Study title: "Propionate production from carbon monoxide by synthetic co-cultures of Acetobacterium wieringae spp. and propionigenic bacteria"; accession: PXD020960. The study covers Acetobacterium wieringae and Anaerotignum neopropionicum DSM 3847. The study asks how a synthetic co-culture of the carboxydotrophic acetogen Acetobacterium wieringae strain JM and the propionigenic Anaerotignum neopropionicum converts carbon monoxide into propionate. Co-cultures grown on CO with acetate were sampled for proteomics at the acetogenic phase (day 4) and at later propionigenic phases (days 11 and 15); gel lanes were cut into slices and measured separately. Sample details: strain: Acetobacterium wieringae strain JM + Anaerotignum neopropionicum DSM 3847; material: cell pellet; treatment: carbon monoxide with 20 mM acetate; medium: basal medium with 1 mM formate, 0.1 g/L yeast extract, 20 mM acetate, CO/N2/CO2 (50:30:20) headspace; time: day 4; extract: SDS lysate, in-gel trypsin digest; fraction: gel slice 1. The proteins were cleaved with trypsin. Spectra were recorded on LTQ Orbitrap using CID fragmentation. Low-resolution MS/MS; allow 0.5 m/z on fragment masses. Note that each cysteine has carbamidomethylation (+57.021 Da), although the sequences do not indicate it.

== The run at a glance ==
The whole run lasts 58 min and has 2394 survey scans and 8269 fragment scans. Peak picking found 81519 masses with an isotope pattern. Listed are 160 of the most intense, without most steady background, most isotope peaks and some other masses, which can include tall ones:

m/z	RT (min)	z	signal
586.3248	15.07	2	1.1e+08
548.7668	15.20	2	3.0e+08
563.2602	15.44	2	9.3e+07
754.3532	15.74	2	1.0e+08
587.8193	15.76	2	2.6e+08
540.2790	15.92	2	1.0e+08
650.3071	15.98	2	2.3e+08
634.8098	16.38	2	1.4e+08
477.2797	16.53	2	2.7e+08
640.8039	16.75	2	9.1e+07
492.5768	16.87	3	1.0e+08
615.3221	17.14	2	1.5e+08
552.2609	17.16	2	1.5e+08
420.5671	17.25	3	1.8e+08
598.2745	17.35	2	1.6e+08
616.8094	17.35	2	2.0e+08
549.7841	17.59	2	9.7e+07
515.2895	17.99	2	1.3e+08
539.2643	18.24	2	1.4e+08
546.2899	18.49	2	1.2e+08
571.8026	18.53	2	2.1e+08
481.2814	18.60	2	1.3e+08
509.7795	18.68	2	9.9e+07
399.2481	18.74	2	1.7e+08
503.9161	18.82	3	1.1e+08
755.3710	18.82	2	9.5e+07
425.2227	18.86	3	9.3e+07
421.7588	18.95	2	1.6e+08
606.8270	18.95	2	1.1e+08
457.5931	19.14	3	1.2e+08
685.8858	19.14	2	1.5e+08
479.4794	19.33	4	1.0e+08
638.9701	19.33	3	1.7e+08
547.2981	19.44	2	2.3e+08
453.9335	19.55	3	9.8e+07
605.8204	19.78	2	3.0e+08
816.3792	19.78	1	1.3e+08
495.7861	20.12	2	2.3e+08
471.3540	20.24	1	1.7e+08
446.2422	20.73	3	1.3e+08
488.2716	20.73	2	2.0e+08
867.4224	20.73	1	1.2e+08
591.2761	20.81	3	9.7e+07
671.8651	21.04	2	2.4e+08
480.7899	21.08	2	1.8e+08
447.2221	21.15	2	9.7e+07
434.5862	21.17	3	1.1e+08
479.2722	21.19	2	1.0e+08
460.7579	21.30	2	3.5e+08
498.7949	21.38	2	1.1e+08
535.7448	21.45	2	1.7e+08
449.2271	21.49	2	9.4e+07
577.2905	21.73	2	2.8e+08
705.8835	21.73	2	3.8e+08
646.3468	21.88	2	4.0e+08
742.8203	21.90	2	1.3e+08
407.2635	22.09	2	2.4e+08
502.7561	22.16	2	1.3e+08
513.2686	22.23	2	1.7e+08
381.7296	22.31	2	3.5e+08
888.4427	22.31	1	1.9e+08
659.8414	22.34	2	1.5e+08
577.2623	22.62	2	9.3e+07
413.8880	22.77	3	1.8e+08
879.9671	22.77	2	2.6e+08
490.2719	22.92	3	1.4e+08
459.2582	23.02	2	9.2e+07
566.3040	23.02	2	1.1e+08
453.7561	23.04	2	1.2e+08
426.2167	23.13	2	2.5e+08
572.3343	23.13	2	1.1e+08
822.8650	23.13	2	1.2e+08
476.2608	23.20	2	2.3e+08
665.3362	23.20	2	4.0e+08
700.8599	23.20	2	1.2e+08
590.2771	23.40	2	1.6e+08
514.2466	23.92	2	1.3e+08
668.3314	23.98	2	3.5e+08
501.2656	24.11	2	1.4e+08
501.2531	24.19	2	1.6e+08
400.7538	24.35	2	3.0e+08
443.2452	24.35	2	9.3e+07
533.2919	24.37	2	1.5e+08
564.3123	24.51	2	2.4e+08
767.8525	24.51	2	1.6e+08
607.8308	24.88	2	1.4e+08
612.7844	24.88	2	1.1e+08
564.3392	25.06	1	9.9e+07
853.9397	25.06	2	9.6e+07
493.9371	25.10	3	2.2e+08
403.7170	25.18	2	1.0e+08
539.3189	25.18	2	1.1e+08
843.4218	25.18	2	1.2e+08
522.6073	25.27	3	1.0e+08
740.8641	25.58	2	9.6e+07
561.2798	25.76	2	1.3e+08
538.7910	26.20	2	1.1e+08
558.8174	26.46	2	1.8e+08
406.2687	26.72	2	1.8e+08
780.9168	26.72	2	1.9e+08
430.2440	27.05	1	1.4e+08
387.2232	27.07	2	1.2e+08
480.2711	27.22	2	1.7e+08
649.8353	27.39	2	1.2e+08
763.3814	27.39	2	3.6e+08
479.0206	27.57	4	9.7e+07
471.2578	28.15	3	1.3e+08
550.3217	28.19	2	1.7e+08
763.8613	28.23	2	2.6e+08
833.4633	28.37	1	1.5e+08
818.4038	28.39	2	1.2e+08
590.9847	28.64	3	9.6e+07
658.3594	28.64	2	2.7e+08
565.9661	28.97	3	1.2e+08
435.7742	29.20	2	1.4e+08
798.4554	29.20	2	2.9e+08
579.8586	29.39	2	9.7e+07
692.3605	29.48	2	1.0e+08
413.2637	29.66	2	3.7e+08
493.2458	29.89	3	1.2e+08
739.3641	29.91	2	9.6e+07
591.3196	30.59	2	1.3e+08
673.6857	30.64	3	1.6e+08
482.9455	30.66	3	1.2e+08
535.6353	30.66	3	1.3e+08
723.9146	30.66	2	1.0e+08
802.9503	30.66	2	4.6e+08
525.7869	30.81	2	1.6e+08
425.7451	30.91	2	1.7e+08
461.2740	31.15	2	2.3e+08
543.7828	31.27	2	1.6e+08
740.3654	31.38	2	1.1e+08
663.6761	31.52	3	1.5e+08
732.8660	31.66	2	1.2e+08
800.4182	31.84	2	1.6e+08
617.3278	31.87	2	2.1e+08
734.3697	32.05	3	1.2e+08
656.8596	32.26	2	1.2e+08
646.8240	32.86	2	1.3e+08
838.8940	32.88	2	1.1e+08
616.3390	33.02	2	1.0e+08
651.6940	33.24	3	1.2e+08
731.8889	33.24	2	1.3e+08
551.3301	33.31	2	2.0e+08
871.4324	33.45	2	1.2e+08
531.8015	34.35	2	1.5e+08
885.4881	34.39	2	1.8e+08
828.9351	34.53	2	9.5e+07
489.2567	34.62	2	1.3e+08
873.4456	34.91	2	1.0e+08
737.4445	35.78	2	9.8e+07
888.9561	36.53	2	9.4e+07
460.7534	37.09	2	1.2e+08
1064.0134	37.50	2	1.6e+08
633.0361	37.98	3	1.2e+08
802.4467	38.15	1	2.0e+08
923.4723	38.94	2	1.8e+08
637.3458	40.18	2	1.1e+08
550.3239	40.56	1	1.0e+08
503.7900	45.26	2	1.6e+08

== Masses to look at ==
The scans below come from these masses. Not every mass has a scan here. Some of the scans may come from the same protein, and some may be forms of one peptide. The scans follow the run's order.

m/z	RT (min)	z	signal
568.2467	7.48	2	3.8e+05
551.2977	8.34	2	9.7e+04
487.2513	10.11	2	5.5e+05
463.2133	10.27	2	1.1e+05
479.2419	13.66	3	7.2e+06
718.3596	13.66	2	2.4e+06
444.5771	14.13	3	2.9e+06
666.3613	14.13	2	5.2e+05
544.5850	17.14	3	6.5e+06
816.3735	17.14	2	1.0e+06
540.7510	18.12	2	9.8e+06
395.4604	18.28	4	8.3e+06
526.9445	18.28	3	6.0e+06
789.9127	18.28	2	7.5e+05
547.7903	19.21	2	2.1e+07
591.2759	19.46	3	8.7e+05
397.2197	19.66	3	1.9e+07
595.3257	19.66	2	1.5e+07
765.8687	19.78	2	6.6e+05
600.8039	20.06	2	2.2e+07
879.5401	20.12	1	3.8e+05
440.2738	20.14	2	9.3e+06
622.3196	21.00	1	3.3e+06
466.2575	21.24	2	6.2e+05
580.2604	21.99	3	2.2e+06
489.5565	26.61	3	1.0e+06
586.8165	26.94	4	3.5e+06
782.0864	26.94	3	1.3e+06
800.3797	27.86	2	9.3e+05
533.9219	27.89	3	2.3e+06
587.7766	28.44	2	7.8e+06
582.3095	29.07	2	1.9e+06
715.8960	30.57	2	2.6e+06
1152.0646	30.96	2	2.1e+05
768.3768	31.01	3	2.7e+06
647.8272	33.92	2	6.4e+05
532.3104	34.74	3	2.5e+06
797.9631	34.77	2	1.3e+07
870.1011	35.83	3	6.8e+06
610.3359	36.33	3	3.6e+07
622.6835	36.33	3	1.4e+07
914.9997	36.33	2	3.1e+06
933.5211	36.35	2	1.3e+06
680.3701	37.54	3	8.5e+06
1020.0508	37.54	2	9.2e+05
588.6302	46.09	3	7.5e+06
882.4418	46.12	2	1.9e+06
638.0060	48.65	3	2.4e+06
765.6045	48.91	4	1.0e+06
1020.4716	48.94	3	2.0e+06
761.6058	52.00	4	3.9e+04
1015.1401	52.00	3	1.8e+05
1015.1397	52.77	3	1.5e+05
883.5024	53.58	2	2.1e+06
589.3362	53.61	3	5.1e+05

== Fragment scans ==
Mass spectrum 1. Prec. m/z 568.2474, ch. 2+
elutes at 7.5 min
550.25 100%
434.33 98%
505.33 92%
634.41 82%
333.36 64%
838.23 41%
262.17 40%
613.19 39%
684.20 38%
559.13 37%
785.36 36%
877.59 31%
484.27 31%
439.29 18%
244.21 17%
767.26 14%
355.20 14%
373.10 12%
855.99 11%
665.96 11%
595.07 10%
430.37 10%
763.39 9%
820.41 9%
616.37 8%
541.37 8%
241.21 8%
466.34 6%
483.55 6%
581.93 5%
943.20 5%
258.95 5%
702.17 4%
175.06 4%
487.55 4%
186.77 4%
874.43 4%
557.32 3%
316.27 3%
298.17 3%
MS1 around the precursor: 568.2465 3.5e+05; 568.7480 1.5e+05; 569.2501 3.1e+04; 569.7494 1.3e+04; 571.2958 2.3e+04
Proposed peptides: {"EEGGEEATASR": 0.99}
Source protein: DNA-directed RNA polymerase subunit beta' (rpoC, A0A5D0WIR9)
Peak labels: 175.06 is y1; 241.21 is b2-H2O; 244.21 is y2-H2O or y5-H2O++; 262.17 is y2; 298.17 is b3-H2O; 333.36 is y3; 355.20 is b4-H2O; 373.10 is b4; 430.37 is y9-H2O++; 434.33 is y4; 439.29 is y9++; 484.27 is b5-H2O; 505.33 is y5; 559.13 is p-H2O++; 616.37 is y6-H2O; 634.41 is y6; 702.17 is b7; 763.39 is y7; 785.36 is b8-H2O; 820.41 is y8; 874.43 is b9; 877.59 is y9

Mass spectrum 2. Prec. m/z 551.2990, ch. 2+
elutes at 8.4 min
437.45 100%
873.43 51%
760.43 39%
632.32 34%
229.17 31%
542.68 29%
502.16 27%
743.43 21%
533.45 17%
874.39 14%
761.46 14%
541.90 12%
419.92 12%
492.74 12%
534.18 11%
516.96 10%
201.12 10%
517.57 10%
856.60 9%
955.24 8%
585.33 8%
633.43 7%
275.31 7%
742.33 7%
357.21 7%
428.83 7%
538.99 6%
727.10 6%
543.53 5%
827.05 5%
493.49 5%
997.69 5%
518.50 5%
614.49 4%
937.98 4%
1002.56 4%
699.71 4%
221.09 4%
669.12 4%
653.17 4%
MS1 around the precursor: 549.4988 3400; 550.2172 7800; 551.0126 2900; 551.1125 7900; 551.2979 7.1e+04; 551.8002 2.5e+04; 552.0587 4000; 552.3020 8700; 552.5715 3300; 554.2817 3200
Proposed peptides: {"VEIQDNQKK": 0.99}
Source protein: DNA-directed RNA polymerase subunit beta' (rpoC, A0A5D0WIR9)
Peak labels: 201.12 is a2; 229.17 is b2; 275.31 is y2; 437.45 is y7++; 492.74 is y8-H2O++; 502.16 is y8++; 517.57 is y4; 518.50 is y4 isotope; 585.33 is b5; 614.49 is y5-H2O; 632.32 is y5; 633.43 is y5 isotope; 742.33 is y6-H2O; 743.43 is y6-NH3; 760.43 is y6; 761.46 is y6 isotope; 856.60 is y7-NH3; 873.43 is y7; 874.39 is y7 isotope; 1002.56 is y8

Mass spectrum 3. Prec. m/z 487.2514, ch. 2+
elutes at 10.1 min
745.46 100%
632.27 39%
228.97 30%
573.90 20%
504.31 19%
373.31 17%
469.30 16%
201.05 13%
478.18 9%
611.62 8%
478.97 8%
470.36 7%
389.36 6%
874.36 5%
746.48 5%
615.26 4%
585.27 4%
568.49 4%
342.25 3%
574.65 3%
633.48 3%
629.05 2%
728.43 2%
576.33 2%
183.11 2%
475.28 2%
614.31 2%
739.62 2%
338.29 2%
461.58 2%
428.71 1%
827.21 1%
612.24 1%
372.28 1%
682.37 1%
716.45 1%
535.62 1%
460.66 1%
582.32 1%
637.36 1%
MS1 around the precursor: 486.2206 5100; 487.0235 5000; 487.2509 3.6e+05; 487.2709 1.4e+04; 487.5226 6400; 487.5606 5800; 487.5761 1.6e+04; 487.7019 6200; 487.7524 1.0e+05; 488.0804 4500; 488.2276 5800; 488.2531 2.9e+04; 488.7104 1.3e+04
Against scan 2, this peptide measures about 128.10 Da lighter. The peaks in common include scan 2's b2 and b5. Shifted by that mass, divided by the ion's charge: scan 2's y4 to 389.36 (y3 here), y5 to 504.31 (y4 here), y6 to 632.27 (y5 here), y7 to 745.46 (y6 here), y7++ to 373.31 (y6++ here).
Proposed peptides: {"VEIQDNQK": 0.99}
Source protein: DNA-directed RNA polymerase subunit beta' (rpoC, A0A5D0WIR9)
Peak labels: 201.05 is a2; 228.97 is b2; 342.25 is b3; 373.31 is y6++; 389.36 is y3; 478.18 is p-H2O++; 504.31 is y4; 568.49 is b5-NH3; 585.27 is b5; 615.26 is y5-NH3; 632.27 is y5; 728.43 is y6-NH3; 745.46 is y6; 746.48 is y6 isotope; 874.36 is y7

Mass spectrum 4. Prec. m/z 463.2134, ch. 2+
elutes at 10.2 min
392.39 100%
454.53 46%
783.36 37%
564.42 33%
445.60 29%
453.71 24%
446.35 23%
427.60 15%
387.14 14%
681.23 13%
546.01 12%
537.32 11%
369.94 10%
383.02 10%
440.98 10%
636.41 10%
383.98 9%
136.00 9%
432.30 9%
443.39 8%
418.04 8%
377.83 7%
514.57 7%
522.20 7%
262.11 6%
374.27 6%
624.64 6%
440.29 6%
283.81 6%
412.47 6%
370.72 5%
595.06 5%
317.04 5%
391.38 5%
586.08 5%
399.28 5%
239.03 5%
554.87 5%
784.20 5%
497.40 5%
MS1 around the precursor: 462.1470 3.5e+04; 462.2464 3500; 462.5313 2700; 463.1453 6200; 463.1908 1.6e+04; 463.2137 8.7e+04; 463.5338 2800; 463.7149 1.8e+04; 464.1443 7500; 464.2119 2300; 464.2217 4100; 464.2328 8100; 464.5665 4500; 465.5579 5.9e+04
Proposed peptides: {"AAFNCQSK": 0.99}
Source protein: DNA-directed RNA polymerase subunit beta' (rpoC, A0A5D0WIR9)
Peak labels: 387.14 is b4-NH3; 392.39 is y6++; 454.53 is p-H2O++; 522.20 is y4; 564.42 is b5; 636.41 is y5; 783.36 is y6; 784.20 is y6 isotope

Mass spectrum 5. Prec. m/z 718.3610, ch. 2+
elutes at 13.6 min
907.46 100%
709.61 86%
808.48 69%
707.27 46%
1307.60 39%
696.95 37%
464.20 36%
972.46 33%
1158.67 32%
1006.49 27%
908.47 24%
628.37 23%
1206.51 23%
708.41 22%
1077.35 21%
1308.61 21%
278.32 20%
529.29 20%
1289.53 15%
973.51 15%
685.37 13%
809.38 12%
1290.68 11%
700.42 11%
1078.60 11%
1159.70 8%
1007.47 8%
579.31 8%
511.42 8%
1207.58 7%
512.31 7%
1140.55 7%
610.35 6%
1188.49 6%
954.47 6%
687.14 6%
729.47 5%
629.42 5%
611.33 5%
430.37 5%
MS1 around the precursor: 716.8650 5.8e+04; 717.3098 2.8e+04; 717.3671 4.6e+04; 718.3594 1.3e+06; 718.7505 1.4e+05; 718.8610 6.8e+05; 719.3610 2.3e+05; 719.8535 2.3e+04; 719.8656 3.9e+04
Proposed peptides: {"KTEAVVTGADGEMK": 0.99}
Source protein: DNA-directed RNA polymerase subunit beta' (rpoC, A0A5D0WIR9)
Peak labels: 278.32 is y2; 430.37 is b4; 464.20 is y4; 511.42 is b5-H2O; 529.29 is b5; 579.31 is y5; 610.35 is b6-H2O; 628.37 is b6; 629.42 is b6 isotope; 707.27 is y7; 708.41 is y7 isotope; 709.61 is p-H2O++; 729.47 is b7; 808.48 is y8; 809.38 is y8 isotope; 907.46 is y9; 908.47 is y9 isotope; 954.47 is b10-H2O; 972.46 is b10; 973.51 is b10 isotope; 1006.49 is y10; 1007.47 is y10 isotope; 1077.35 is y11; 1140.55 is b12-H2O; 1158.67 is b12; 1159.70 is b12 isotope; 1188.49 is y12-H2O; 1206.51 is y12; 1207.58 is y12 isotope; 1289.53 is b13; 1290.68 is b13 isotope; 1307.60 is y13; 1308.61 is y13 isotope

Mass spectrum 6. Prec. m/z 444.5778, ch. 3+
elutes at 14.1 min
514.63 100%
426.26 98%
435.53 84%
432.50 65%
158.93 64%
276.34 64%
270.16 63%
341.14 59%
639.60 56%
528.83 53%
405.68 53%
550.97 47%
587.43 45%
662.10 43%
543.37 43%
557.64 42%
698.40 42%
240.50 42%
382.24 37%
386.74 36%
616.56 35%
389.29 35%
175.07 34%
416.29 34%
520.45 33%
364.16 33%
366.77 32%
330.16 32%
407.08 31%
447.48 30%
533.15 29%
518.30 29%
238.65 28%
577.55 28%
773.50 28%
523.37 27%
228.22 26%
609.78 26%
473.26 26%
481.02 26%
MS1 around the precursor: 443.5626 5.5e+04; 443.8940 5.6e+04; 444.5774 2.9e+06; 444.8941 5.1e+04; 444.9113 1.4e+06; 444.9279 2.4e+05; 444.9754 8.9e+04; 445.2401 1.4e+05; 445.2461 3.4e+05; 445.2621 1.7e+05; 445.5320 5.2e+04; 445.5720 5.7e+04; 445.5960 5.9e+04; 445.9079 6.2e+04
Proposed peptides: {"IAKEIDGETVTR": 0.90}
Source protein: DNA-directed RNA polymerase subunit beta' (rpoC, A0A5D0WIR9)
Peak labels: 175.07 is y1; 238.65 is y4++; 276.34 is y2; 364.16 is b7++; 389.29 is y7++; 407.08 is y11+++; 528.83 is b10++; 609.78 is y11++

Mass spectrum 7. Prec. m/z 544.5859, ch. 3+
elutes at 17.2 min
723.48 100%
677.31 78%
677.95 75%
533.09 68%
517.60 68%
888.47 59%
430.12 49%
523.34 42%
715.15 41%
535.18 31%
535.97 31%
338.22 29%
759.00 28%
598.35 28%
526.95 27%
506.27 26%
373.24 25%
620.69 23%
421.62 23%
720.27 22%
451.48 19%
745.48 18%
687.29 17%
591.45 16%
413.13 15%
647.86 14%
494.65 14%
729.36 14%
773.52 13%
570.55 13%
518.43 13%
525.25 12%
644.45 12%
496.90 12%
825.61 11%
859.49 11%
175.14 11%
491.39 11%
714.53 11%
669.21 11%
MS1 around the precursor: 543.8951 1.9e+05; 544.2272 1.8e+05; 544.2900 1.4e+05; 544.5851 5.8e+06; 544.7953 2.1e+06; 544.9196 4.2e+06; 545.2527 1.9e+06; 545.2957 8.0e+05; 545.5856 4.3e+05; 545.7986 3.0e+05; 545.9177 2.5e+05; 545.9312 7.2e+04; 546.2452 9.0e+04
Proposed peptides: {"ADDKITENM[+15.9949]M[+15.9949]LYR": 0.99}
Source protein: DNA-directed RNA polymerase subunit beta' (rpoC, A0A5D0WIR9)
Peak labels: 175.14 is y1; 338.22 is y2; 373.24 is y5++; 413.13 is b4-NH3; 430.12 is b4 or y6++; 451.48 is y3; 494.65 is y7++; 517.60 is b9++; 525.25 is b5-H2O; 591.45 is b10++; 598.35 is y4; 644.45 is b6; 647.86 is b11++; 714.53 is y11-H2O++; 723.48 is y11++; 729.36 is b12++; 745.48 is y5; 773.52 is b7; 859.49 is y6

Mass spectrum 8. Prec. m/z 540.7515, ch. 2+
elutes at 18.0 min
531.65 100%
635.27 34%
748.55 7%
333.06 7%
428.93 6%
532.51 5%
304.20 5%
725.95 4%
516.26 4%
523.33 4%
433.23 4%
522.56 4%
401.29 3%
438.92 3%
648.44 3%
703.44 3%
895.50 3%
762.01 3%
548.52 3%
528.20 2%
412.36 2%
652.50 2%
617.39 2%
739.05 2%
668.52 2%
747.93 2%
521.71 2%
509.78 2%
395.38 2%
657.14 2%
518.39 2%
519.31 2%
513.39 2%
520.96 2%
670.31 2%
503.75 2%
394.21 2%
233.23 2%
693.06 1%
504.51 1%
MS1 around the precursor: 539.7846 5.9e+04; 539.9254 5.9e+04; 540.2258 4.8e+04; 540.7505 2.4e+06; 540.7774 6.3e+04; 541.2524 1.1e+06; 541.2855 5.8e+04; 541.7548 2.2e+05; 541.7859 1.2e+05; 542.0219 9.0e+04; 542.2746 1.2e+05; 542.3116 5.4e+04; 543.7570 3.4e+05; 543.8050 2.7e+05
Proposed peptides: {"QGFISDEER": 0.99}
Source protein: DNA-directed RNA polymerase subunit beta' (rpoC, A0A5D0WIR9)
Peak labels: 304.20 is y2; 333.06 is b3; 433.23 is y3; 516.26 is b5-NH3; 531.65 is p-H2O++; 617.39 is y5-H2O; 635.27 is y5; 648.44 is b6; 748.55 is y6; 895.50 is y7

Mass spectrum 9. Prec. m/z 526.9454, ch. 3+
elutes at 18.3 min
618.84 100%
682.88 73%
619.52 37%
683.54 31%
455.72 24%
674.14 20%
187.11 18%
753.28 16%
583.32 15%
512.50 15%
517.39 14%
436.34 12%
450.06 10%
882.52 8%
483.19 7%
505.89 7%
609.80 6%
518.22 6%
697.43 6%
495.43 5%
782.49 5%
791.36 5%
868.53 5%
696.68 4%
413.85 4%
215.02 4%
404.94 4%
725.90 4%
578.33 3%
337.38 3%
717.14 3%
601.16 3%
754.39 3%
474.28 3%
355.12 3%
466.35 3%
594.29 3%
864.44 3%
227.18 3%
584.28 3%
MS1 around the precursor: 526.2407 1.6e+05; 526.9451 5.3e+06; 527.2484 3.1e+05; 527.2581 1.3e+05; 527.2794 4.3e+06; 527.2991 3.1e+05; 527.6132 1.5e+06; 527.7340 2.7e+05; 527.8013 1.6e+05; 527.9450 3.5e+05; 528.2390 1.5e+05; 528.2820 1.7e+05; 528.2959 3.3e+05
Proposed peptides: {"TLKPEKEGLFCEK": 0.99}
Source protein: DNA-directed RNA polymerase subunit beta' (rpoC, A0A5D0WIR9)
Peak labels: 187.11 is a2; 413.85 is b7++; 436.34 is y3; 455.72 is y11+++; 505.89 is y8++; 583.32 is y4; 584.28 is y4 isotope; 618.84 is y10++; 674.14 is y11-H2O++; 682.88 is y11++; 697.43 is b6; 717.14 is b12++; 753.28 is y6; 754.39 is y6 isotope; 882.52 is y7

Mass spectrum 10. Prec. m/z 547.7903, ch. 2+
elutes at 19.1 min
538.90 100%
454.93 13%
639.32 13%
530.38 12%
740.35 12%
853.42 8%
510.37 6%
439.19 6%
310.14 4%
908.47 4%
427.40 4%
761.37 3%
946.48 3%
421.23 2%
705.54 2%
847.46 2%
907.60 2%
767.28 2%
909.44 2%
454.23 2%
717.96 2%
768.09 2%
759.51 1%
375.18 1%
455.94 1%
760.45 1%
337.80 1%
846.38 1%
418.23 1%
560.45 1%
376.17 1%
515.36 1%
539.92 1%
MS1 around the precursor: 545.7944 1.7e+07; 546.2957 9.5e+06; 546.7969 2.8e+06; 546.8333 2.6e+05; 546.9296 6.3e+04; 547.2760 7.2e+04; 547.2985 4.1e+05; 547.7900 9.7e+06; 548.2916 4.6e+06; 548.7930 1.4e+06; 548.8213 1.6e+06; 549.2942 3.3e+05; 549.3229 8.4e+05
Proposed peptides: {"QILTEAEYK": 0.99}
Source protein: DNA-directed RNA polymerase subunit beta' (rpoC, A0A5D0WIR9)
Peak labels: 310.14 is y2; 421.23 is y3-H2O; 427.40 is y7++; 439.19 is y3; 510.37 is y4; 538.90 is p-H2O++; 639.32 is y5; 740.35 is y6; 853.42 is y7

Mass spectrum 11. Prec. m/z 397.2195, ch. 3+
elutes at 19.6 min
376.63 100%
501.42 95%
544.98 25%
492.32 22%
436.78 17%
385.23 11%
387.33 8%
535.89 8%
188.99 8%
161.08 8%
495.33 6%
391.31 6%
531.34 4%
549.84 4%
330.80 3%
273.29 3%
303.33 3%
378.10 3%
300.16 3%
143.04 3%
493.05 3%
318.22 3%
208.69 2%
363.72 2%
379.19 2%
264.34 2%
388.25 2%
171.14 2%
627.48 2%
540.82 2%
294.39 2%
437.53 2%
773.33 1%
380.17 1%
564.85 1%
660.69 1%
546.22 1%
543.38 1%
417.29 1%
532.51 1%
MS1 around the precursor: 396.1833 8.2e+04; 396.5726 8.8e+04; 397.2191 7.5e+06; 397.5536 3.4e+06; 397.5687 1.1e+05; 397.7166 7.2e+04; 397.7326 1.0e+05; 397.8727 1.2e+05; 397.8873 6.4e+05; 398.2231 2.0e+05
Proposed peptides: {"TSEVLDEIKR": 0.99}
Source protein: DNA-directed RNA polymerase subunit beta' (rpoC, A0A5D0WIR9)
Peak labels: 161.08 is a2; 188.99 is b2; 208.69 is y3++; 273.29 is y4++; 300.16 is b3-H2O; 303.33 is y2; 318.22 is b3; 330.80 is y5++; 363.72 is y9+++; 387.33 is y6++; 391.31 is p-H2O+++; 436.78 is y7++; 492.32 is y8-H2O++; 501.42 is y8++; 535.89 is y9-H2O++; 544.98 is y9++

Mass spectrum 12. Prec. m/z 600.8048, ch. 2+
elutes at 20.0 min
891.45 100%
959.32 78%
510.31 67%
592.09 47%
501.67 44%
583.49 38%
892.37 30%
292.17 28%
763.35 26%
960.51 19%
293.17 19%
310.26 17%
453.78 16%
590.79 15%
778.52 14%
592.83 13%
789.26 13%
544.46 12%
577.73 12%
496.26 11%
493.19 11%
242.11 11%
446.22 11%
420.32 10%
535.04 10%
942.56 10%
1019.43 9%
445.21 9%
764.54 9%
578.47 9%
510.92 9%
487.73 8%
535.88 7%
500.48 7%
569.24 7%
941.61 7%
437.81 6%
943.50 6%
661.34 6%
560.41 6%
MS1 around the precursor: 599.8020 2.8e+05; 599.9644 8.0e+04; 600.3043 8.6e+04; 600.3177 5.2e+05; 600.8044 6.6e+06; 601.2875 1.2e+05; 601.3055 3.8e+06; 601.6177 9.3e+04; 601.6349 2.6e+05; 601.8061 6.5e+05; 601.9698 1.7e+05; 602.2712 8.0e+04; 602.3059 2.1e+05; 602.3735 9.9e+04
Proposed peptides: {"IQGIDHVQQY": 0.99}
Source protein: DNA-directed RNA polymerase subunit beta' (rpoC, A0A5D0WIR9)
Peak labels: 242.11 is b2; 292.17 is y2-H2O; 446.22 is b8++; 510.31 is b9++; 544.46 is y9++; 592.09 is p-H2O++; 763.35 is b7; 764.54 is b7 isotope; 789.26 is y6; 891.45 is b8; 892.37 is b8 isotope; 959.32 is y8; 960.51 is y8 isotope; 1019.43 is b9

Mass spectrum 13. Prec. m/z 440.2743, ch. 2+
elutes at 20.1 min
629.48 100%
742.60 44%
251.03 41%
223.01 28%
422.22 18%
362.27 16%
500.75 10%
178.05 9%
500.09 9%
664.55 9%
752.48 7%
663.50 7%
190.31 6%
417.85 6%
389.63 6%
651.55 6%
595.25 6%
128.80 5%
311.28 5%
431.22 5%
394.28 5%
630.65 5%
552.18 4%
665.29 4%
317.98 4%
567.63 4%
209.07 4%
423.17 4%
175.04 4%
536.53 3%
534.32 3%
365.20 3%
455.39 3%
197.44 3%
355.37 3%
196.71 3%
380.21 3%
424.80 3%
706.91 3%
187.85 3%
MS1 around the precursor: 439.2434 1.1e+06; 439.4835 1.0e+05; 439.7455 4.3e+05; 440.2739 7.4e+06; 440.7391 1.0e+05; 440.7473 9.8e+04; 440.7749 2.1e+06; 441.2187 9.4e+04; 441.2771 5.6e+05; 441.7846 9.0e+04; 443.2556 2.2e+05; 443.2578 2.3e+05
Proposed peptides: {"HLEVIIR": 0.95}
Source protein: DNA-directed RNA polymerase subunit beta' (rpoC, A0A5D0WIR9)
Peak labels: 175.04 is y1; 223.01 is a2; 251.03 is b2 or y4++; 362.27 is b3-H2O; 380.21 is b3; 629.48 is y5; 630.65 is y5 isotope; 742.60 is y6

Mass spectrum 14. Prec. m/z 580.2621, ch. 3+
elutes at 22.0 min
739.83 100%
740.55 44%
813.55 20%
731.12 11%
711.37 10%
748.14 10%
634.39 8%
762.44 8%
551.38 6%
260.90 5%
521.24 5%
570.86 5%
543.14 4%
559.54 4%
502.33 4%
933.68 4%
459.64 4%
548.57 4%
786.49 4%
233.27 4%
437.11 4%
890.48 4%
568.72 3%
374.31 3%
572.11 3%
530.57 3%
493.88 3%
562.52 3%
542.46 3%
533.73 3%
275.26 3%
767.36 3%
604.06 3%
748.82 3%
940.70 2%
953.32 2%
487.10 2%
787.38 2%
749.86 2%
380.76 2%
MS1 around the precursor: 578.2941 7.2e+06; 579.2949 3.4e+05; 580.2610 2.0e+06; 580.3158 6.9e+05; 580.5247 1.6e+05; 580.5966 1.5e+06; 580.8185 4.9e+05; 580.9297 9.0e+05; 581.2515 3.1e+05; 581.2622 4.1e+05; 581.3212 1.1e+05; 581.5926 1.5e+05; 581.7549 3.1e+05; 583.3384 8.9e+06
Proposed peptides: {"IFGPQKDWECNCGK": 0.99}
Source protein: DNA-directed RNA polymerase subunit beta' (rpoC, A0A5D0WIR9)
Peak labels: 260.90 is b2; 543.14 is b5; 551.38 is b9++; 711.37 is y11++; 731.12 is y12-H2O++ or y12-NH3++; 739.83 is y12++; 767.36 is y6; 786.49 is b7; 787.38 is b7 isotope; 813.55 is y13++; 953.32 is y7

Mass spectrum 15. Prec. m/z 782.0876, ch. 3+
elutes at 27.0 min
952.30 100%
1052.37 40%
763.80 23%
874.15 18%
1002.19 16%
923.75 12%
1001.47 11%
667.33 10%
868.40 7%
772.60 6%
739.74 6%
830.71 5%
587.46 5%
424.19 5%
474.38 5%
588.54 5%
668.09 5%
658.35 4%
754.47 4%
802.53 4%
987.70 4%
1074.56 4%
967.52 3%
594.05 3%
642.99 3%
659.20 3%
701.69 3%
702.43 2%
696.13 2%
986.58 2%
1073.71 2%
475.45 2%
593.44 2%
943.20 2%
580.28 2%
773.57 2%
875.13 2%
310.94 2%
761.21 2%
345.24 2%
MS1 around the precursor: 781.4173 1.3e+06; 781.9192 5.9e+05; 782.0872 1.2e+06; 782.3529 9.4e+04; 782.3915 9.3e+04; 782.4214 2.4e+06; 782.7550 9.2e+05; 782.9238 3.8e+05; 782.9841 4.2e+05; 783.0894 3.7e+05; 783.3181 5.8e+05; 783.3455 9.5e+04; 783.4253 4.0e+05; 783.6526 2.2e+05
Proposed peptides: {"GAITVGVSDMEVPKNKEEILSK": 0.99}
Source protein: DNA-directed RNA polymerase subunit beta' (rpoC, A0A5D0WIR9)
Peak labels: 593.44 is y10++; 642.99 is y11++; 667.33 is b8-H2O; 830.71 is y14++; 874.15 is y15++; 923.75 is y16++; 952.30 is y17++; 1001.47 is y18++; 1052.37 is y19++

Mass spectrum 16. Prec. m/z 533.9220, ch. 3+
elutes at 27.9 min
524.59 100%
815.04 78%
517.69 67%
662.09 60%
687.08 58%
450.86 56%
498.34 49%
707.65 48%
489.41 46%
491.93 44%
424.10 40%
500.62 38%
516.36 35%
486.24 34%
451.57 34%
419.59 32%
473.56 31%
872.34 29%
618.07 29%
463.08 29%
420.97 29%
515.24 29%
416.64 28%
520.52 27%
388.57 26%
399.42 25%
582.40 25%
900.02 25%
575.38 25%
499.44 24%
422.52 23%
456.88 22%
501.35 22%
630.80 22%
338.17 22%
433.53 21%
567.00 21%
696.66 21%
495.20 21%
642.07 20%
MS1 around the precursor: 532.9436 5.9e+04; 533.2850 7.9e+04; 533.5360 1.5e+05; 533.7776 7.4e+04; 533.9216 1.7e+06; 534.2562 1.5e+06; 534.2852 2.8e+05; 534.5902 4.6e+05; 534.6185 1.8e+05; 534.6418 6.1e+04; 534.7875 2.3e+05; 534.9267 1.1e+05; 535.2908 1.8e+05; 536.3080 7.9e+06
Compared with scan 7, this peptide measures about 31.99 Da lighter. Shared peaks include that scan's y2. Shifted by that mass, divided by the ion's charge: that scan's b10++ to 575.38, y11++ to 707.65.
Proposed peptides: {"ADDKITENMMLYR": 0.90}
Source protein: DNA-directed RNA polymerase subunit beta' (rpoC, A0A5D0WIR9)
Peak labels: 338.17 is y2; 515.24 is a5; 575.38 is b10++; 582.40 is y4; 707.65 is y11++

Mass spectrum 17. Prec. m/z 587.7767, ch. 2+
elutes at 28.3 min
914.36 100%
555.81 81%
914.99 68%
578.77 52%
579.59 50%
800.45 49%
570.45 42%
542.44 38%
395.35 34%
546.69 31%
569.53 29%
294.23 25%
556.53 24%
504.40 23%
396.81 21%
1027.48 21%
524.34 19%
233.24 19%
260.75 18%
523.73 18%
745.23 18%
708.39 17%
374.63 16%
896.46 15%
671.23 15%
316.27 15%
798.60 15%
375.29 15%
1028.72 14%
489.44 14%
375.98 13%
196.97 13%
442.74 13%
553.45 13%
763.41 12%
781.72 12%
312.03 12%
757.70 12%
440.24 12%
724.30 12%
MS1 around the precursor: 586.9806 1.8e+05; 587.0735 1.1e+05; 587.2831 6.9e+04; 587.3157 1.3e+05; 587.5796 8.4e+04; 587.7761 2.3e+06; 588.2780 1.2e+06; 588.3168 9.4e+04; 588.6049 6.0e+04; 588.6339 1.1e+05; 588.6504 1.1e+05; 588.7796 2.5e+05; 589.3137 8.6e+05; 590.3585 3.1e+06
Proposed peptides: {"M[+15.9949]LNEEFTFK": 0.99}
Source protein: DNA-directed RNA polymerase subunit beta' (rpoC, A0A5D0WIR9)
Peak labels: 233.24 is a2; 294.23 is y2; 375.29 is b3; 395.35 is y3; 504.40 is b4; 524.34 is y4-H2O; 542.44 is y4; 578.77 is p-H2O++; 671.23 is y5; 763.41 is b6-NH3; 800.45 is y6; 896.46 is y7-H2O; 914.36 is y7; 1027.48 is y8

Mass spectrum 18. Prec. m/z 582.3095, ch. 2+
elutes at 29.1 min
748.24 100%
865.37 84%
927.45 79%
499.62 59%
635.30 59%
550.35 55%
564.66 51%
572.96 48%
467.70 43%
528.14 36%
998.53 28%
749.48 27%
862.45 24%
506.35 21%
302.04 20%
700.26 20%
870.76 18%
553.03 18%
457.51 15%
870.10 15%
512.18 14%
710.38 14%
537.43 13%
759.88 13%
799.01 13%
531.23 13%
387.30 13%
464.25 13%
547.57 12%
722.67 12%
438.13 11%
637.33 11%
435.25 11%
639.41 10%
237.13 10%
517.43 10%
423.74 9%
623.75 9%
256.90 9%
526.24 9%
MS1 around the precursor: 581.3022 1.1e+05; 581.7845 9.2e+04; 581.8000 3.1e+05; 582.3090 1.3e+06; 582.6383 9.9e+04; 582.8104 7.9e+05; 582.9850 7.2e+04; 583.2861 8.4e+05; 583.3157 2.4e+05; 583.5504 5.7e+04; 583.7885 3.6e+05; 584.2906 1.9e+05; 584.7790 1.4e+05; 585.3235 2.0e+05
Proposed peptides: {"MGLILEM[+15.9949]SPR at M+1": 0.35}
Source protein: DNA-directed RNA polymerase subunit beta' (rpoC, A0A5D0WIR9), if the peptide is right
Peak labels: 302.04 is b3; 506.35 is y4; 528.14 is b5; 572.96 is p-H2O++; 635.30 is y5; 748.24 is y6

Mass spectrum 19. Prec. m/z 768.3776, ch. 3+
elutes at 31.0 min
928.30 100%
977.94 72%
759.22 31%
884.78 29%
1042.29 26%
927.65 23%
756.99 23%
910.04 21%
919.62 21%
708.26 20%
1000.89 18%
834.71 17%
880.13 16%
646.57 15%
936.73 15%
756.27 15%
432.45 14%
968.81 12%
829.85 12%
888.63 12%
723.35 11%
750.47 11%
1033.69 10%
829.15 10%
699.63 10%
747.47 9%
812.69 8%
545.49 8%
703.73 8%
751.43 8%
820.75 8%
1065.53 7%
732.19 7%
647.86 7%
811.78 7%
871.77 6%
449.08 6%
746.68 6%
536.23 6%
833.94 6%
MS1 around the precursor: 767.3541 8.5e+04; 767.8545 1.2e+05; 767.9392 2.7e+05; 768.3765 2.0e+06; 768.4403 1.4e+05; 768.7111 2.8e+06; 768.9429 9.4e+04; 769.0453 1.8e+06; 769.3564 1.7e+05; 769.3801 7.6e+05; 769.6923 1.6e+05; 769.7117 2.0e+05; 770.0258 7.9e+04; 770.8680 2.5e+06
Proposed peptides: {"GYEVSTINDHGEIIETLQER": 0.99}
Source protein: DNA-directed RNA polymerase subunit beta' (rpoC, A0A5D0WIR9)
Peak labels: 432.45 is y3; 536.23 is b5; 545.49 is y4; 646.57 is y5; 699.63 is b13-H2O++; 750.47 is b7; 820.75 is b15-H2O++; 829.85 is b15++; 833.94 is y14++; 880.13 is b16++; 884.78 is y15++; 888.63 is y7; 928.30 is y16++; 936.73 is b17++; 968.81 is y17-H2O++; 977.94 is y17++; 1000.89 is b18++; 1042.29 is y18++

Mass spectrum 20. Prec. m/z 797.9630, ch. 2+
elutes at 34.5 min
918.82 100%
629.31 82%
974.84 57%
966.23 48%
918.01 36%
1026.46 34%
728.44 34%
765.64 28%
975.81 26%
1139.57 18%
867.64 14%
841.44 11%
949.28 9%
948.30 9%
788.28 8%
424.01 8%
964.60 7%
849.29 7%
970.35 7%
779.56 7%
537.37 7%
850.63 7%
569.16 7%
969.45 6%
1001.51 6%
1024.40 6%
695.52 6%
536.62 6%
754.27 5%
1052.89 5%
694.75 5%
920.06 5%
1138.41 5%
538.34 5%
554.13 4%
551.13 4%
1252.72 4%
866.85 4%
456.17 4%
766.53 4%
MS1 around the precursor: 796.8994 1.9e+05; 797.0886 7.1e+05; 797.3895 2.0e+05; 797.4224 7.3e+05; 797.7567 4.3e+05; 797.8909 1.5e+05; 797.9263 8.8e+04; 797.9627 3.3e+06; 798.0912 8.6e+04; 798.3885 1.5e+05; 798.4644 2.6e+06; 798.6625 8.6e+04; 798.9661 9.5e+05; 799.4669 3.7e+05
Proposed peptides: {"ENVIIGQLVPAGTGVK": 0.90}
Source protein: DNA-directed RNA polymerase subunit beta' (rpoC, A0A5D0WIR9)
Peak labels: 456.17 is b4; 551.13 is b5-H2O; 569.16 is b5; 629.31 is y7; 728.44 is y8; 754.27 is b7; 841.44 is y9; 849.29 is b8-H2O; 969.45 is y10; 1026.46 is y11; 1139.57 is y12; 1252.72 is y13

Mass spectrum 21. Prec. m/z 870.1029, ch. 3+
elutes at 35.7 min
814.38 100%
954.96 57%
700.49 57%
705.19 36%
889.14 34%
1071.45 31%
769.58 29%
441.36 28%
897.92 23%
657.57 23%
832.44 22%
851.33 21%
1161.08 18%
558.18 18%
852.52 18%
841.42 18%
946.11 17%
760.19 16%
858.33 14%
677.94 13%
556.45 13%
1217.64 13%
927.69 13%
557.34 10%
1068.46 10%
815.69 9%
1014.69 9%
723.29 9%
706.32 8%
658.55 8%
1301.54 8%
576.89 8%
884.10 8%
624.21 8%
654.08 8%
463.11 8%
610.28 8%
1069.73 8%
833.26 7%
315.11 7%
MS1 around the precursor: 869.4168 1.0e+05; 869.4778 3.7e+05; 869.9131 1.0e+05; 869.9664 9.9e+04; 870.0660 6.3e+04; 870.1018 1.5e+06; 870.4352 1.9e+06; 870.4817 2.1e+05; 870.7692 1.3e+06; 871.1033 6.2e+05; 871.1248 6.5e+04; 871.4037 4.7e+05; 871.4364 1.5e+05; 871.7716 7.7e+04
Proposed peptides: {"VHTGDQLAAGDEITEGSINPSDILR": 0.90}
Source protein: DNA-directed RNA polymerase subunit beta' (rpoC, A0A5D0WIR9)
Peak labels: 610.28 is a6; 700.49 is y6; 705.19 is b14++; 769.58 is b15++; 814.38 is y7; 832.44 is b17-H2O++; 841.42 is b17++; 858.33 is y16++; 889.14 is b18-H2O++; 897.92 is b18++; 927.69 is y8; 946.11 is b19-H2O++; 954.96 is b19++; 1014.69 is y9; 1071.45 is y10; 1161.08 is b23++; 1217.64 is b24++; 1301.54 is y12

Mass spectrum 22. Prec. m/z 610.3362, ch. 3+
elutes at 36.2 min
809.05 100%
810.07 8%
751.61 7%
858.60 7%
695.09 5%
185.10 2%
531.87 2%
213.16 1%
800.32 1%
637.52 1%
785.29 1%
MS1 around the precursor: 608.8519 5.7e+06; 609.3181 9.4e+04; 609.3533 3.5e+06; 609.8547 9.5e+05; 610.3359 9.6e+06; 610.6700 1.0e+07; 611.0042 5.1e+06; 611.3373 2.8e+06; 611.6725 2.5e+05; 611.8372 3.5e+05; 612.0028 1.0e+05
Proposed peptides: {"LVDLDQESAVLKEELK": 0.90}
Source protein: DNA-directed RNA polymerase subunit beta' (rpoC, A0A5D0WIR9)
Peak labels: 213.16 is b2; 695.09 is y12++; 751.61 is y13++; 809.05 is y14++

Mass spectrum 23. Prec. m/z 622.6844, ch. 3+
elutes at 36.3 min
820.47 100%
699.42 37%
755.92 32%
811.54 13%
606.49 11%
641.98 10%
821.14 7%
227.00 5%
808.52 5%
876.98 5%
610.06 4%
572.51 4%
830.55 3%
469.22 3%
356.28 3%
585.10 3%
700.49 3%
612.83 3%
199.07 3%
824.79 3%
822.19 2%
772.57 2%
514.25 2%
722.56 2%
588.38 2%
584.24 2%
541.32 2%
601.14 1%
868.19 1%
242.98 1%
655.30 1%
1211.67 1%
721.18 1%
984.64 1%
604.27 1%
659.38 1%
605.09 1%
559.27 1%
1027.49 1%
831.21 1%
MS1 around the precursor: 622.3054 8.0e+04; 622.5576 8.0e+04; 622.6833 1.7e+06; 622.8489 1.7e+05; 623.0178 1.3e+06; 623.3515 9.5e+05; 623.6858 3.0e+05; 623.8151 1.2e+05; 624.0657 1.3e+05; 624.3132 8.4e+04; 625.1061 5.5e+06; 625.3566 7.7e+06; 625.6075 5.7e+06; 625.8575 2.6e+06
Proposed peptides: {"LLELDAPDIIVQNEKR": 0.90}
Source protein: DNA-directed RNA polymerase subunit beta' (rpoC, A0A5D0WIR9)
Peak labels: 199.07 is a2; 227.00 is b2; 356.28 is b3; 469.22 is b4; 585.10 is y15+++; 606.49 is y10++; 641.98 is y11++; 699.42 is y12++; 755.92 is y13++; 811.54 is y14-H2O++; 820.47 is y14++; 876.98 is y15++; 1211.67 is y10

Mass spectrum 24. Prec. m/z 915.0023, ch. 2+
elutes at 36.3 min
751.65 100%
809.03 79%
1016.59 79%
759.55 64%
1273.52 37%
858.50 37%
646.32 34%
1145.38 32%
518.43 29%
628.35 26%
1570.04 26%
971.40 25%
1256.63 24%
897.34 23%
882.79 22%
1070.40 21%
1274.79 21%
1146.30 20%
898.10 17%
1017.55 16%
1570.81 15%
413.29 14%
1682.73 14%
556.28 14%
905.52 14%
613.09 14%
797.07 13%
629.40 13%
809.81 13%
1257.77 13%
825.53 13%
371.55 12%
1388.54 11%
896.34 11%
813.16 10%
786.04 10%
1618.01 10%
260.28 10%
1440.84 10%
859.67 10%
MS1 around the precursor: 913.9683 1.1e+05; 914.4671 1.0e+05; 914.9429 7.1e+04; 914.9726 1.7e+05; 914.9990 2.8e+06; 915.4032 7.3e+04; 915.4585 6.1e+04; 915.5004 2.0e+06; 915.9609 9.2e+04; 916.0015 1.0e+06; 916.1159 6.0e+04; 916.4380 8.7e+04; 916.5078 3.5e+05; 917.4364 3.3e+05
Proposed peptides: {"LVDLDQESAVLKEELK": 0.99}
Source protein: DNA-directed RNA polymerase subunit beta' (rpoC, A0A5D0WIR9)
Peak labels: 260.28 is y2; 413.29 is a4; 518.43 is y4; 556.28 is b5; 628.35 is y5-H2O or y11-H2O++; 646.32 is y5; 751.65 is y13++; 759.55 is y6; 809.03 is y14++; 813.16 is b7; 858.50 is y7; 859.67 is y7 isotope; 971.40 is b9; 1016.59 is y9; 1017.55 is y9 isotope; 1070.40 is b10; 1145.38 is y10; 1146.30 is y10 isotope; 1256.63 is y11-NH3; 1257.77 is y11-NH3 isotope; 1273.52 is y11; 1388.54 is y12; 1440.84 is b13; 1682.73 is b15

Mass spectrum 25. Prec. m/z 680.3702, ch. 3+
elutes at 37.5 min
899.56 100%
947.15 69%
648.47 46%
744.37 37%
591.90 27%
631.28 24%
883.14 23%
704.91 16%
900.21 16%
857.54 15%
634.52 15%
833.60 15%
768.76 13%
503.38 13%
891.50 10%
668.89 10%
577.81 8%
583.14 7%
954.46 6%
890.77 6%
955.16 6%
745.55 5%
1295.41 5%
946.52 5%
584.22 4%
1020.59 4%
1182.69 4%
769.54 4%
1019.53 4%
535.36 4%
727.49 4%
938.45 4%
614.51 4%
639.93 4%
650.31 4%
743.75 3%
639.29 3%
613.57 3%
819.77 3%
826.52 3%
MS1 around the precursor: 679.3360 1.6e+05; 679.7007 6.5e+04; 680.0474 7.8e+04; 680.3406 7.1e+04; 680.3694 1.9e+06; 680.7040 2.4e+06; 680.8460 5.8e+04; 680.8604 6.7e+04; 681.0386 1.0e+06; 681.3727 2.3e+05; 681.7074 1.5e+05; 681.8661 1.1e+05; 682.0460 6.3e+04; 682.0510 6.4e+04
Proposed peptides: {"IQGIDHVQQYLLQEVQK": 0.99}
Source protein: DNA-directed RNA polymerase subunit beta' (rpoC, A0A5D0WIR9)
Peak labels: 503.38 is y4; 591.90 is b10++; 631.28 is y5; 648.47 is b11++; 704.91 is b12++; 744.37 is y6; 745.55 is y6 isotope; 768.76 is b13++; 833.60 is b14++; 857.54 is y7; 883.14 is b15++; 891.50 is b8; 899.56 is y15++; 947.15 is b16++; 954.46 is y16-H2O++; 1019.53 is b9; 1020.59 is y8; 1182.69 is b10

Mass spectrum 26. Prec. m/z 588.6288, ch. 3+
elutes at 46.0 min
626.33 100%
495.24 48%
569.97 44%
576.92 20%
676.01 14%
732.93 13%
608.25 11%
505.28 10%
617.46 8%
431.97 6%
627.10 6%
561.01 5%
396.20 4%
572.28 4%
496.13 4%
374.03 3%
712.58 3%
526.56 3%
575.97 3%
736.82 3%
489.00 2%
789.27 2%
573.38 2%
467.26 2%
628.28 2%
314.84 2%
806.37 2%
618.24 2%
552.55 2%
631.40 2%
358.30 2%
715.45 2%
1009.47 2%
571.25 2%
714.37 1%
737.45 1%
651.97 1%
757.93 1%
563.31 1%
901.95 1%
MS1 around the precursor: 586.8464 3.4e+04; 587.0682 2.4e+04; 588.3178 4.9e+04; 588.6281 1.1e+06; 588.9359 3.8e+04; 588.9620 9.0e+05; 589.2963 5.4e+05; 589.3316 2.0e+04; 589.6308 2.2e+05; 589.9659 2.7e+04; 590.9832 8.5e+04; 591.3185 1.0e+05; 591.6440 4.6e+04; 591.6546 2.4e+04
Proposed peptides: {"EGLNVLEFFSSTHGAR": 0.99}
Source protein: DNA-directed RNA polymerase subunit beta' (rpoC, A0A5D0WIR9)
Peak labels: 314.84 is y6++; 396.20 is b4-H2O; 431.97 is y8++; 489.00 is y13+++; 495.24 is b5-H2O; 496.13 is b5-H2O isotope; 505.28 is y9++; 569.97 is y10++; 608.25 is b6-H2O; 617.46 is y11-H2O++; 626.33 is b6 or y11++; 676.01 is y12++; 732.93 is y13++; 789.27 is y14++; 1009.47 is y9

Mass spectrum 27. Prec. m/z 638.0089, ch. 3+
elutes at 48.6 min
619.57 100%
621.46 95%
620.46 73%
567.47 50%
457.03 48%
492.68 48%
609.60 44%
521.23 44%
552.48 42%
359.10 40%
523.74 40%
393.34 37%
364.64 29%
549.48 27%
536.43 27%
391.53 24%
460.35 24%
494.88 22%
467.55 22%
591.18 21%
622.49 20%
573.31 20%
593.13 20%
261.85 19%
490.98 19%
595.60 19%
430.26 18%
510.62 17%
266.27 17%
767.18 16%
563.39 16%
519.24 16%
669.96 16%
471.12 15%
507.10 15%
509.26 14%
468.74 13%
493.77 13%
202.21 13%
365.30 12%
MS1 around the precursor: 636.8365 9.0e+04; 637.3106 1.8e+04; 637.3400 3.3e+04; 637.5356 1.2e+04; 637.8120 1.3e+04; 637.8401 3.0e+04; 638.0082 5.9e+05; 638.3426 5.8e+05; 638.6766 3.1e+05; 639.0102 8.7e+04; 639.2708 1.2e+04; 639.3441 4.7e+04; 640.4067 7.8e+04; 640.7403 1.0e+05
Proposed peptides: no confident match

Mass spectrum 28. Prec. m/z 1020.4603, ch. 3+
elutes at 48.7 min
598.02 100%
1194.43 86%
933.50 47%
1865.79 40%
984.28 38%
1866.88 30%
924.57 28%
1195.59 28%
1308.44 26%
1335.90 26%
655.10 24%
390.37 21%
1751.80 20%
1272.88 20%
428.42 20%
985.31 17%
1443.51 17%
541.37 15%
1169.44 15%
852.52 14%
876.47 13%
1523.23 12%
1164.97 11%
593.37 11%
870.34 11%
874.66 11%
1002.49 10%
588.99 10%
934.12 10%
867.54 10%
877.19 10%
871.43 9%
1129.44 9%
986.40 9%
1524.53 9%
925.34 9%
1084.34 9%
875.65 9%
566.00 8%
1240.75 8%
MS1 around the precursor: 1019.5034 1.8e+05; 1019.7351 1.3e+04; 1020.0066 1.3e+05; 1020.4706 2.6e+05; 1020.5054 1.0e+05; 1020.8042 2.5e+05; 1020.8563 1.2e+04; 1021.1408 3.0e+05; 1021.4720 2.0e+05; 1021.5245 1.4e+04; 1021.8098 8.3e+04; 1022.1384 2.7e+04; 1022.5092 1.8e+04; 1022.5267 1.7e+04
Proposed peptides: {"ATDEVTDALLDHLEDLNPINM[+15.9949]M[+15.9949]ADSGAR": 0.90}
Source protein: DNA-directed RNA polymerase subunit beta' (rpoC, A0A5D0WIR9)
Peak labels: 598.02 is y11++; 867.54 is b16-H2O++; 870.34 is y8; 876.47 is b16++; 924.57 is b17-H2O++; 933.50 is b17++; 984.28 is y9; 985.31 is y9 isotope; 1129.44 is y20++; 1164.97 is y21++; 1169.44 is b21++; 1194.43 is y11; 1195.59 is y11 isotope; 1272.88 is y23++; 1308.44 is y12; 1335.90 is b24++; 1751.80 is b16; 1865.79 is b17; 1866.88 is b17 isotope

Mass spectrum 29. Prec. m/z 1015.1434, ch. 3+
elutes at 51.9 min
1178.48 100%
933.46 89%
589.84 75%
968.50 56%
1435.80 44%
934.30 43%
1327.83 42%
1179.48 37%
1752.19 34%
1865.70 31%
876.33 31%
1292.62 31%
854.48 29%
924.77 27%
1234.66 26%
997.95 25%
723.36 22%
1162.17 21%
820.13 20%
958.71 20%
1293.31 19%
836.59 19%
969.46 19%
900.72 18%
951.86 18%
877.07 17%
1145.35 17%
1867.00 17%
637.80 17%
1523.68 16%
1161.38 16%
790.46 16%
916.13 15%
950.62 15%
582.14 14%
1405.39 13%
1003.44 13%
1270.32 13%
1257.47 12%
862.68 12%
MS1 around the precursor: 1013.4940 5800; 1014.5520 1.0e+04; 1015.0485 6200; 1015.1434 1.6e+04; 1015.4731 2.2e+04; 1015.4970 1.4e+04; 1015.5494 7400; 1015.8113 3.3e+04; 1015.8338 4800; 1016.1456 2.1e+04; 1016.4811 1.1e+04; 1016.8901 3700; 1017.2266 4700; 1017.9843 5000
Compared with scan 28, this peptide measures about 15.95 Da lighter. The peaks in common include scan 28's b16++, b17 and b17++. Shifted by that mass, divided by the ion's charge: that scan's b21++ to 1161.38, b24++ to 1327.83, y8 to 854.48, y9 to 968.50, y11 to 1178.48.
Proposed peptides: {"ATDEVTDALLDHLEDLNPINMM[+15.9949]ADSGAR": 0.85, "ATDEVTDALLDHLEDLNPINM[+15.9949]MADSGAR": 0.05}
Localization is not certain.
Source protein: DNA-directed RNA polymerase subunit beta' (rpoC, A0A5D0WIR9)
Peak labels (best match): 589.84 is y11++; 723.36 is y7; 820.13 is b15++; 854.48 is y8; 876.33 is b16++; 924.77 is b17-H2O++; 933.46 is b17++; 950.62 is y17++; 968.50 is y9; 969.46 is y9 isotope; 1161.38 is b21++; 1178.48 is y11; 1179.48 is y11 isotope; 1234.66 is b22++; 1270.32 is b23++; 1292.62 is y12; 1327.83 is b24++; 1523.68 is b14; 1865.70 is b17

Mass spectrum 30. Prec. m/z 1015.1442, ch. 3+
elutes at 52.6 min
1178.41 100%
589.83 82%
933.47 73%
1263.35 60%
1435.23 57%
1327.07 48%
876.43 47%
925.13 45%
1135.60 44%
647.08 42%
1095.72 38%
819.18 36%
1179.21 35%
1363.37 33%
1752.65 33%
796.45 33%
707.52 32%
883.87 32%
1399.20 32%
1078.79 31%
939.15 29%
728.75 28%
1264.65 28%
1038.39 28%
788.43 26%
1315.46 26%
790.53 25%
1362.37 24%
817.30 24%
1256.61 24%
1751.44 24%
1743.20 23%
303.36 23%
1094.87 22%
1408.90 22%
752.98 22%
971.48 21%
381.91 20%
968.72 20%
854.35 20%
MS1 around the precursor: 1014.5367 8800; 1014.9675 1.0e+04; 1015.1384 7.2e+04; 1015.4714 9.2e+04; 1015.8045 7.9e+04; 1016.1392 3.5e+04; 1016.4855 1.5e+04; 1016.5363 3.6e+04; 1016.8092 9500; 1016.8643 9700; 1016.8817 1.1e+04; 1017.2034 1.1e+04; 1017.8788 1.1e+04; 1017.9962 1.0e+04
Same precursor as scan 29. A modification may sit on another residue here, which would move the fragments between the two sites. The peaks in common include scan 29's b16++, b17++, y8, y11 and y11++.
Proposed peptides: {"ATDEVTDALLDHLEDLNPINM[+15.9949]MADSGAR": 0.75, "ATDEVTDALLDHLEDLNPINMM[+15.9949]ADSGAR": 0.15}
Localization is not certain.
Source protein: DNA-directed RNA polymerase subunit beta' (rpoC, A0A5D0WIR9)
Peak labels (best match): 303.36 is y3; 589.83 is y11++; 647.08 is y12++; 707.52 is y7; 854.35 is y8; 876.43 is b16++; 933.47 is b17++; 1038.39 is b19++; 1095.72 is b20++; 1178.41 is y11; 1179.21 is y11 isotope; 1264.65 is y23++; 1362.37 is b25-H2O++; 1435.23 is b27++

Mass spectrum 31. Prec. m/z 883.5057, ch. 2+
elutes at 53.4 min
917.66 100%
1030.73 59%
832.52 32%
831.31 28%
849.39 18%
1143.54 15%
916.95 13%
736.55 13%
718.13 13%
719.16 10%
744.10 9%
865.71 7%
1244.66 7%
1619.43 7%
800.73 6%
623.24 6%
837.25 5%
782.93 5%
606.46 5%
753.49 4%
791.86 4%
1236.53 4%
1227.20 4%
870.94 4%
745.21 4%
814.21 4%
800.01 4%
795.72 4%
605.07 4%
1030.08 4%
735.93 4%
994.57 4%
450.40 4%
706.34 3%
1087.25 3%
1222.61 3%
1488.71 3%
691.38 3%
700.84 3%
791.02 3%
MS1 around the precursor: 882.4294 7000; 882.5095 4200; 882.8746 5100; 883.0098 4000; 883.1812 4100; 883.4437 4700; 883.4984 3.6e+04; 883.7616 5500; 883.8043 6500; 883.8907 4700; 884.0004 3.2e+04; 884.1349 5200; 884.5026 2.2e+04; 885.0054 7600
Proposed peptides: {"FIFNTIIPQELGFVK": 0.90}
Source protein: DNA-directed RNA polymerase subunit beta' (rpoC, A0A5D0WIR9)
Peak labels: 605.07 is b5-H2O; 623.24 is b5; 718.13 is b6-H2O; 736.55 is b6; 753.49 is y13++; 831.31 is b7-H2O; 832.52 is b7-NH3; 849.39 is b7; 917.66 is y8; 1030.73 is y9; 1143.54 is y10; 1244.66 is y11; 1488.71 is y13-NH3

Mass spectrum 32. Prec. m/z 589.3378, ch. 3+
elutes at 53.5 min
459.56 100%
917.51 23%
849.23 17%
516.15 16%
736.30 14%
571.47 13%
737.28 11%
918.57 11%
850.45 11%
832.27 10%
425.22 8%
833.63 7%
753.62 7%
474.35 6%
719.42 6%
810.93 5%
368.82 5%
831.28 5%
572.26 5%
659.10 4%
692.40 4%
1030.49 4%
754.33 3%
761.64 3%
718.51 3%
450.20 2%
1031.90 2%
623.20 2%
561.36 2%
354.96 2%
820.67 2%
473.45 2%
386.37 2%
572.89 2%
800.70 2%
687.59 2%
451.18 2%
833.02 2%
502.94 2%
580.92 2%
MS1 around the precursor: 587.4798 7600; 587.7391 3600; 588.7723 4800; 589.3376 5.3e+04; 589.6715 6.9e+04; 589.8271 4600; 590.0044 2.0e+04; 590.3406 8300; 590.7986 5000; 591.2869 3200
Same neutral mass as scan 31, in a different charge state and at about the same time. Recurring here: that scan's b5, b6, b7, y8, y9 and y13++.
Proposed peptides: {"FIFNTIIPQELGFVK": 0.99}
Source protein: DNA-directed RNA polymerase subunit beta' (rpoC, A0A5D0WIR9)
Peak labels: 425.22 is b7++; 450.20 is y4; 459.56 is y8++; 516.15 is y9++; 623.20 is b5; 692.40 is y6; 736.30 is b6; 753.62 is y13++; 849.23 is b7; 917.51 is y8; 918.57 is y8 isotope; 1030.49 is y9

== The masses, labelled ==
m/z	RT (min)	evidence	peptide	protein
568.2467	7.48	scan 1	EEGGEEATASR	rpoC
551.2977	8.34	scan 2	VEIQDNQKK	rpoC
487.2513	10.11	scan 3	VEIQDNQK	rpoC
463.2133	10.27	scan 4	AAFNCQSK	rpoC
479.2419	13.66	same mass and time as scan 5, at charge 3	KTEAVVTGADGEMK	rpoC
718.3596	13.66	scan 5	KTEAVVTGADGEMK	rpoC
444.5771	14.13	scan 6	IAKEIDGETVTR	rpoC
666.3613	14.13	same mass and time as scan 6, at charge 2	IAKEIDGETVTR	rpoC
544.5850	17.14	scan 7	ADDKITENM[+15.9949]M[+15.9949]LYR	rpoC
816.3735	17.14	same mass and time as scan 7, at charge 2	ADDKITENM[+15.9949]M[+15.9949]LYR	rpoC
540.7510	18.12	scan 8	QGFISDEER	rpoC
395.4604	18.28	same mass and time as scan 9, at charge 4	TLKPEKEGLFCEK	rpoC
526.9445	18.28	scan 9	TLKPEKEGLFCEK	rpoC
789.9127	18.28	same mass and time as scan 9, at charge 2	TLKPEKEGLFCEK	rpoC
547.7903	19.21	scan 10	QILTEAEYK	rpoC
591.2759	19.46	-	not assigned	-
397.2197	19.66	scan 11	TSEVLDEIKR	rpoC
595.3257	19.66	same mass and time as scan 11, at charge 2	TSEVLDEIKR	rpoC
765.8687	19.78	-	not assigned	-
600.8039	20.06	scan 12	IQGIDHVQQY	rpoC
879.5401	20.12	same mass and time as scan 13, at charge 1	HLEVIIR	rpoC
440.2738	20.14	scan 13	HLEVIIR	rpoC
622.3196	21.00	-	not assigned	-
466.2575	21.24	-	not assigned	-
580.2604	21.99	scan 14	IFGPQKDWECNCGK	rpoC
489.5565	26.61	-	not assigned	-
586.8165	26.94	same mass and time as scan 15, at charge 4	GAITVGVSDMEVPKNKEEILSK	rpoC
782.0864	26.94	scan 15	GAITVGVSDMEVPKNKEEILSK	rpoC
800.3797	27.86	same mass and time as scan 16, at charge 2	ADDKITENMMLYR	rpoC
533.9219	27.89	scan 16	ADDKITENMMLYR	rpoC
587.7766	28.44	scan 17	M[+15.9949]LNEEFTFK	rpoC
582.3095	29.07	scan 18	MGLILEM[+15.9949]SPR at M+1 (only a guess)	rpoC, if the peptide is right
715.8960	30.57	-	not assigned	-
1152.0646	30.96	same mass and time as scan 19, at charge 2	GYEVSTINDHGEIIETLQER	rpoC
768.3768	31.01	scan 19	GYEVSTINDHGEIIETLQER	rpoC
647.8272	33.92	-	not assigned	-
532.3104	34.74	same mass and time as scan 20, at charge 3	ENVIIGQLVPAGTGVK	rpoC
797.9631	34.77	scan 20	ENVIIGQLVPAGTGVK	rpoC
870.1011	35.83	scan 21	VHTGDQLAAGDEITEGSINPSDILR	rpoC
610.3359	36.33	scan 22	LVDLDQESAVLKEELK	rpoC
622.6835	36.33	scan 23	LLELDAPDIIVQNEKR	rpoC
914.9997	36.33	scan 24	LVDLDQESAVLKEELK	rpoC
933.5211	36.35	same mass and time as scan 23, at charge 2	LLELDAPDIIVQNEKR	rpoC
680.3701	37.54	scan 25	IQGIDHVQQYLLQEVQK	rpoC
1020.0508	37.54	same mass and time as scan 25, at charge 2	IQGIDHVQQYLLQEVQK	rpoC
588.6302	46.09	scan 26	EGLNVLEFFSSTHGAR	rpoC
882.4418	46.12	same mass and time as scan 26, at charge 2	EGLNVLEFFSSTHGAR	rpoC
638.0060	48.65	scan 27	not assigned	-
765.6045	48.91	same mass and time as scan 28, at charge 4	ATDEVTDALLDHLEDLNPINM[+15.9949]M[+15.9949]ADSGAR	rpoC
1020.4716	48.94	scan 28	ATDEVTDALLDHLEDLNPINM[+15.9949]M[+15.9949]ADSGAR	rpoC
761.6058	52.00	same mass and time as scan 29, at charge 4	ATDEVTDALLDHLEDLNPINMM[+15.9949]ADSGAR (site uncertain)	rpoC
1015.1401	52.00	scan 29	ATDEVTDALLDHLEDLNPINMM[+15.9949]ADSGAR (site uncertain)	rpoC
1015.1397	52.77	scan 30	ATDEVTDALLDHLEDLNPINM[+15.9949]MADSGAR (site uncertain)	rpoC
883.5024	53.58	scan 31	FIFNTIIPQELGFVK	rpoC
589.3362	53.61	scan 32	FIFNTIIPQELGFVK	rpoC

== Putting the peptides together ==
- Scans 1, 2, 3, 4, 5, 6, 7, 8, 9, 10, 11, 12, 13, 14, 15, 16, 17, 19, 20, 21, 22, 23, 24, 25, 26, 28, 29, 30, 31 and 32: 25 peptides of DNA-directed RNA polymerase subunit beta' (rpoC, A0A5D0WIR9). These scans cover residues 1-9, 39-65, 149-157, 182-197, 272-287, 542-553, 562-576, 613-622, 631-674, 685-712, 746-761, 800-819, 865-872, 956-977, 989-1030, 1043-1049, 1085-1095 and 1140-1155 of its 1224 residues. Scan 18 may belong here too.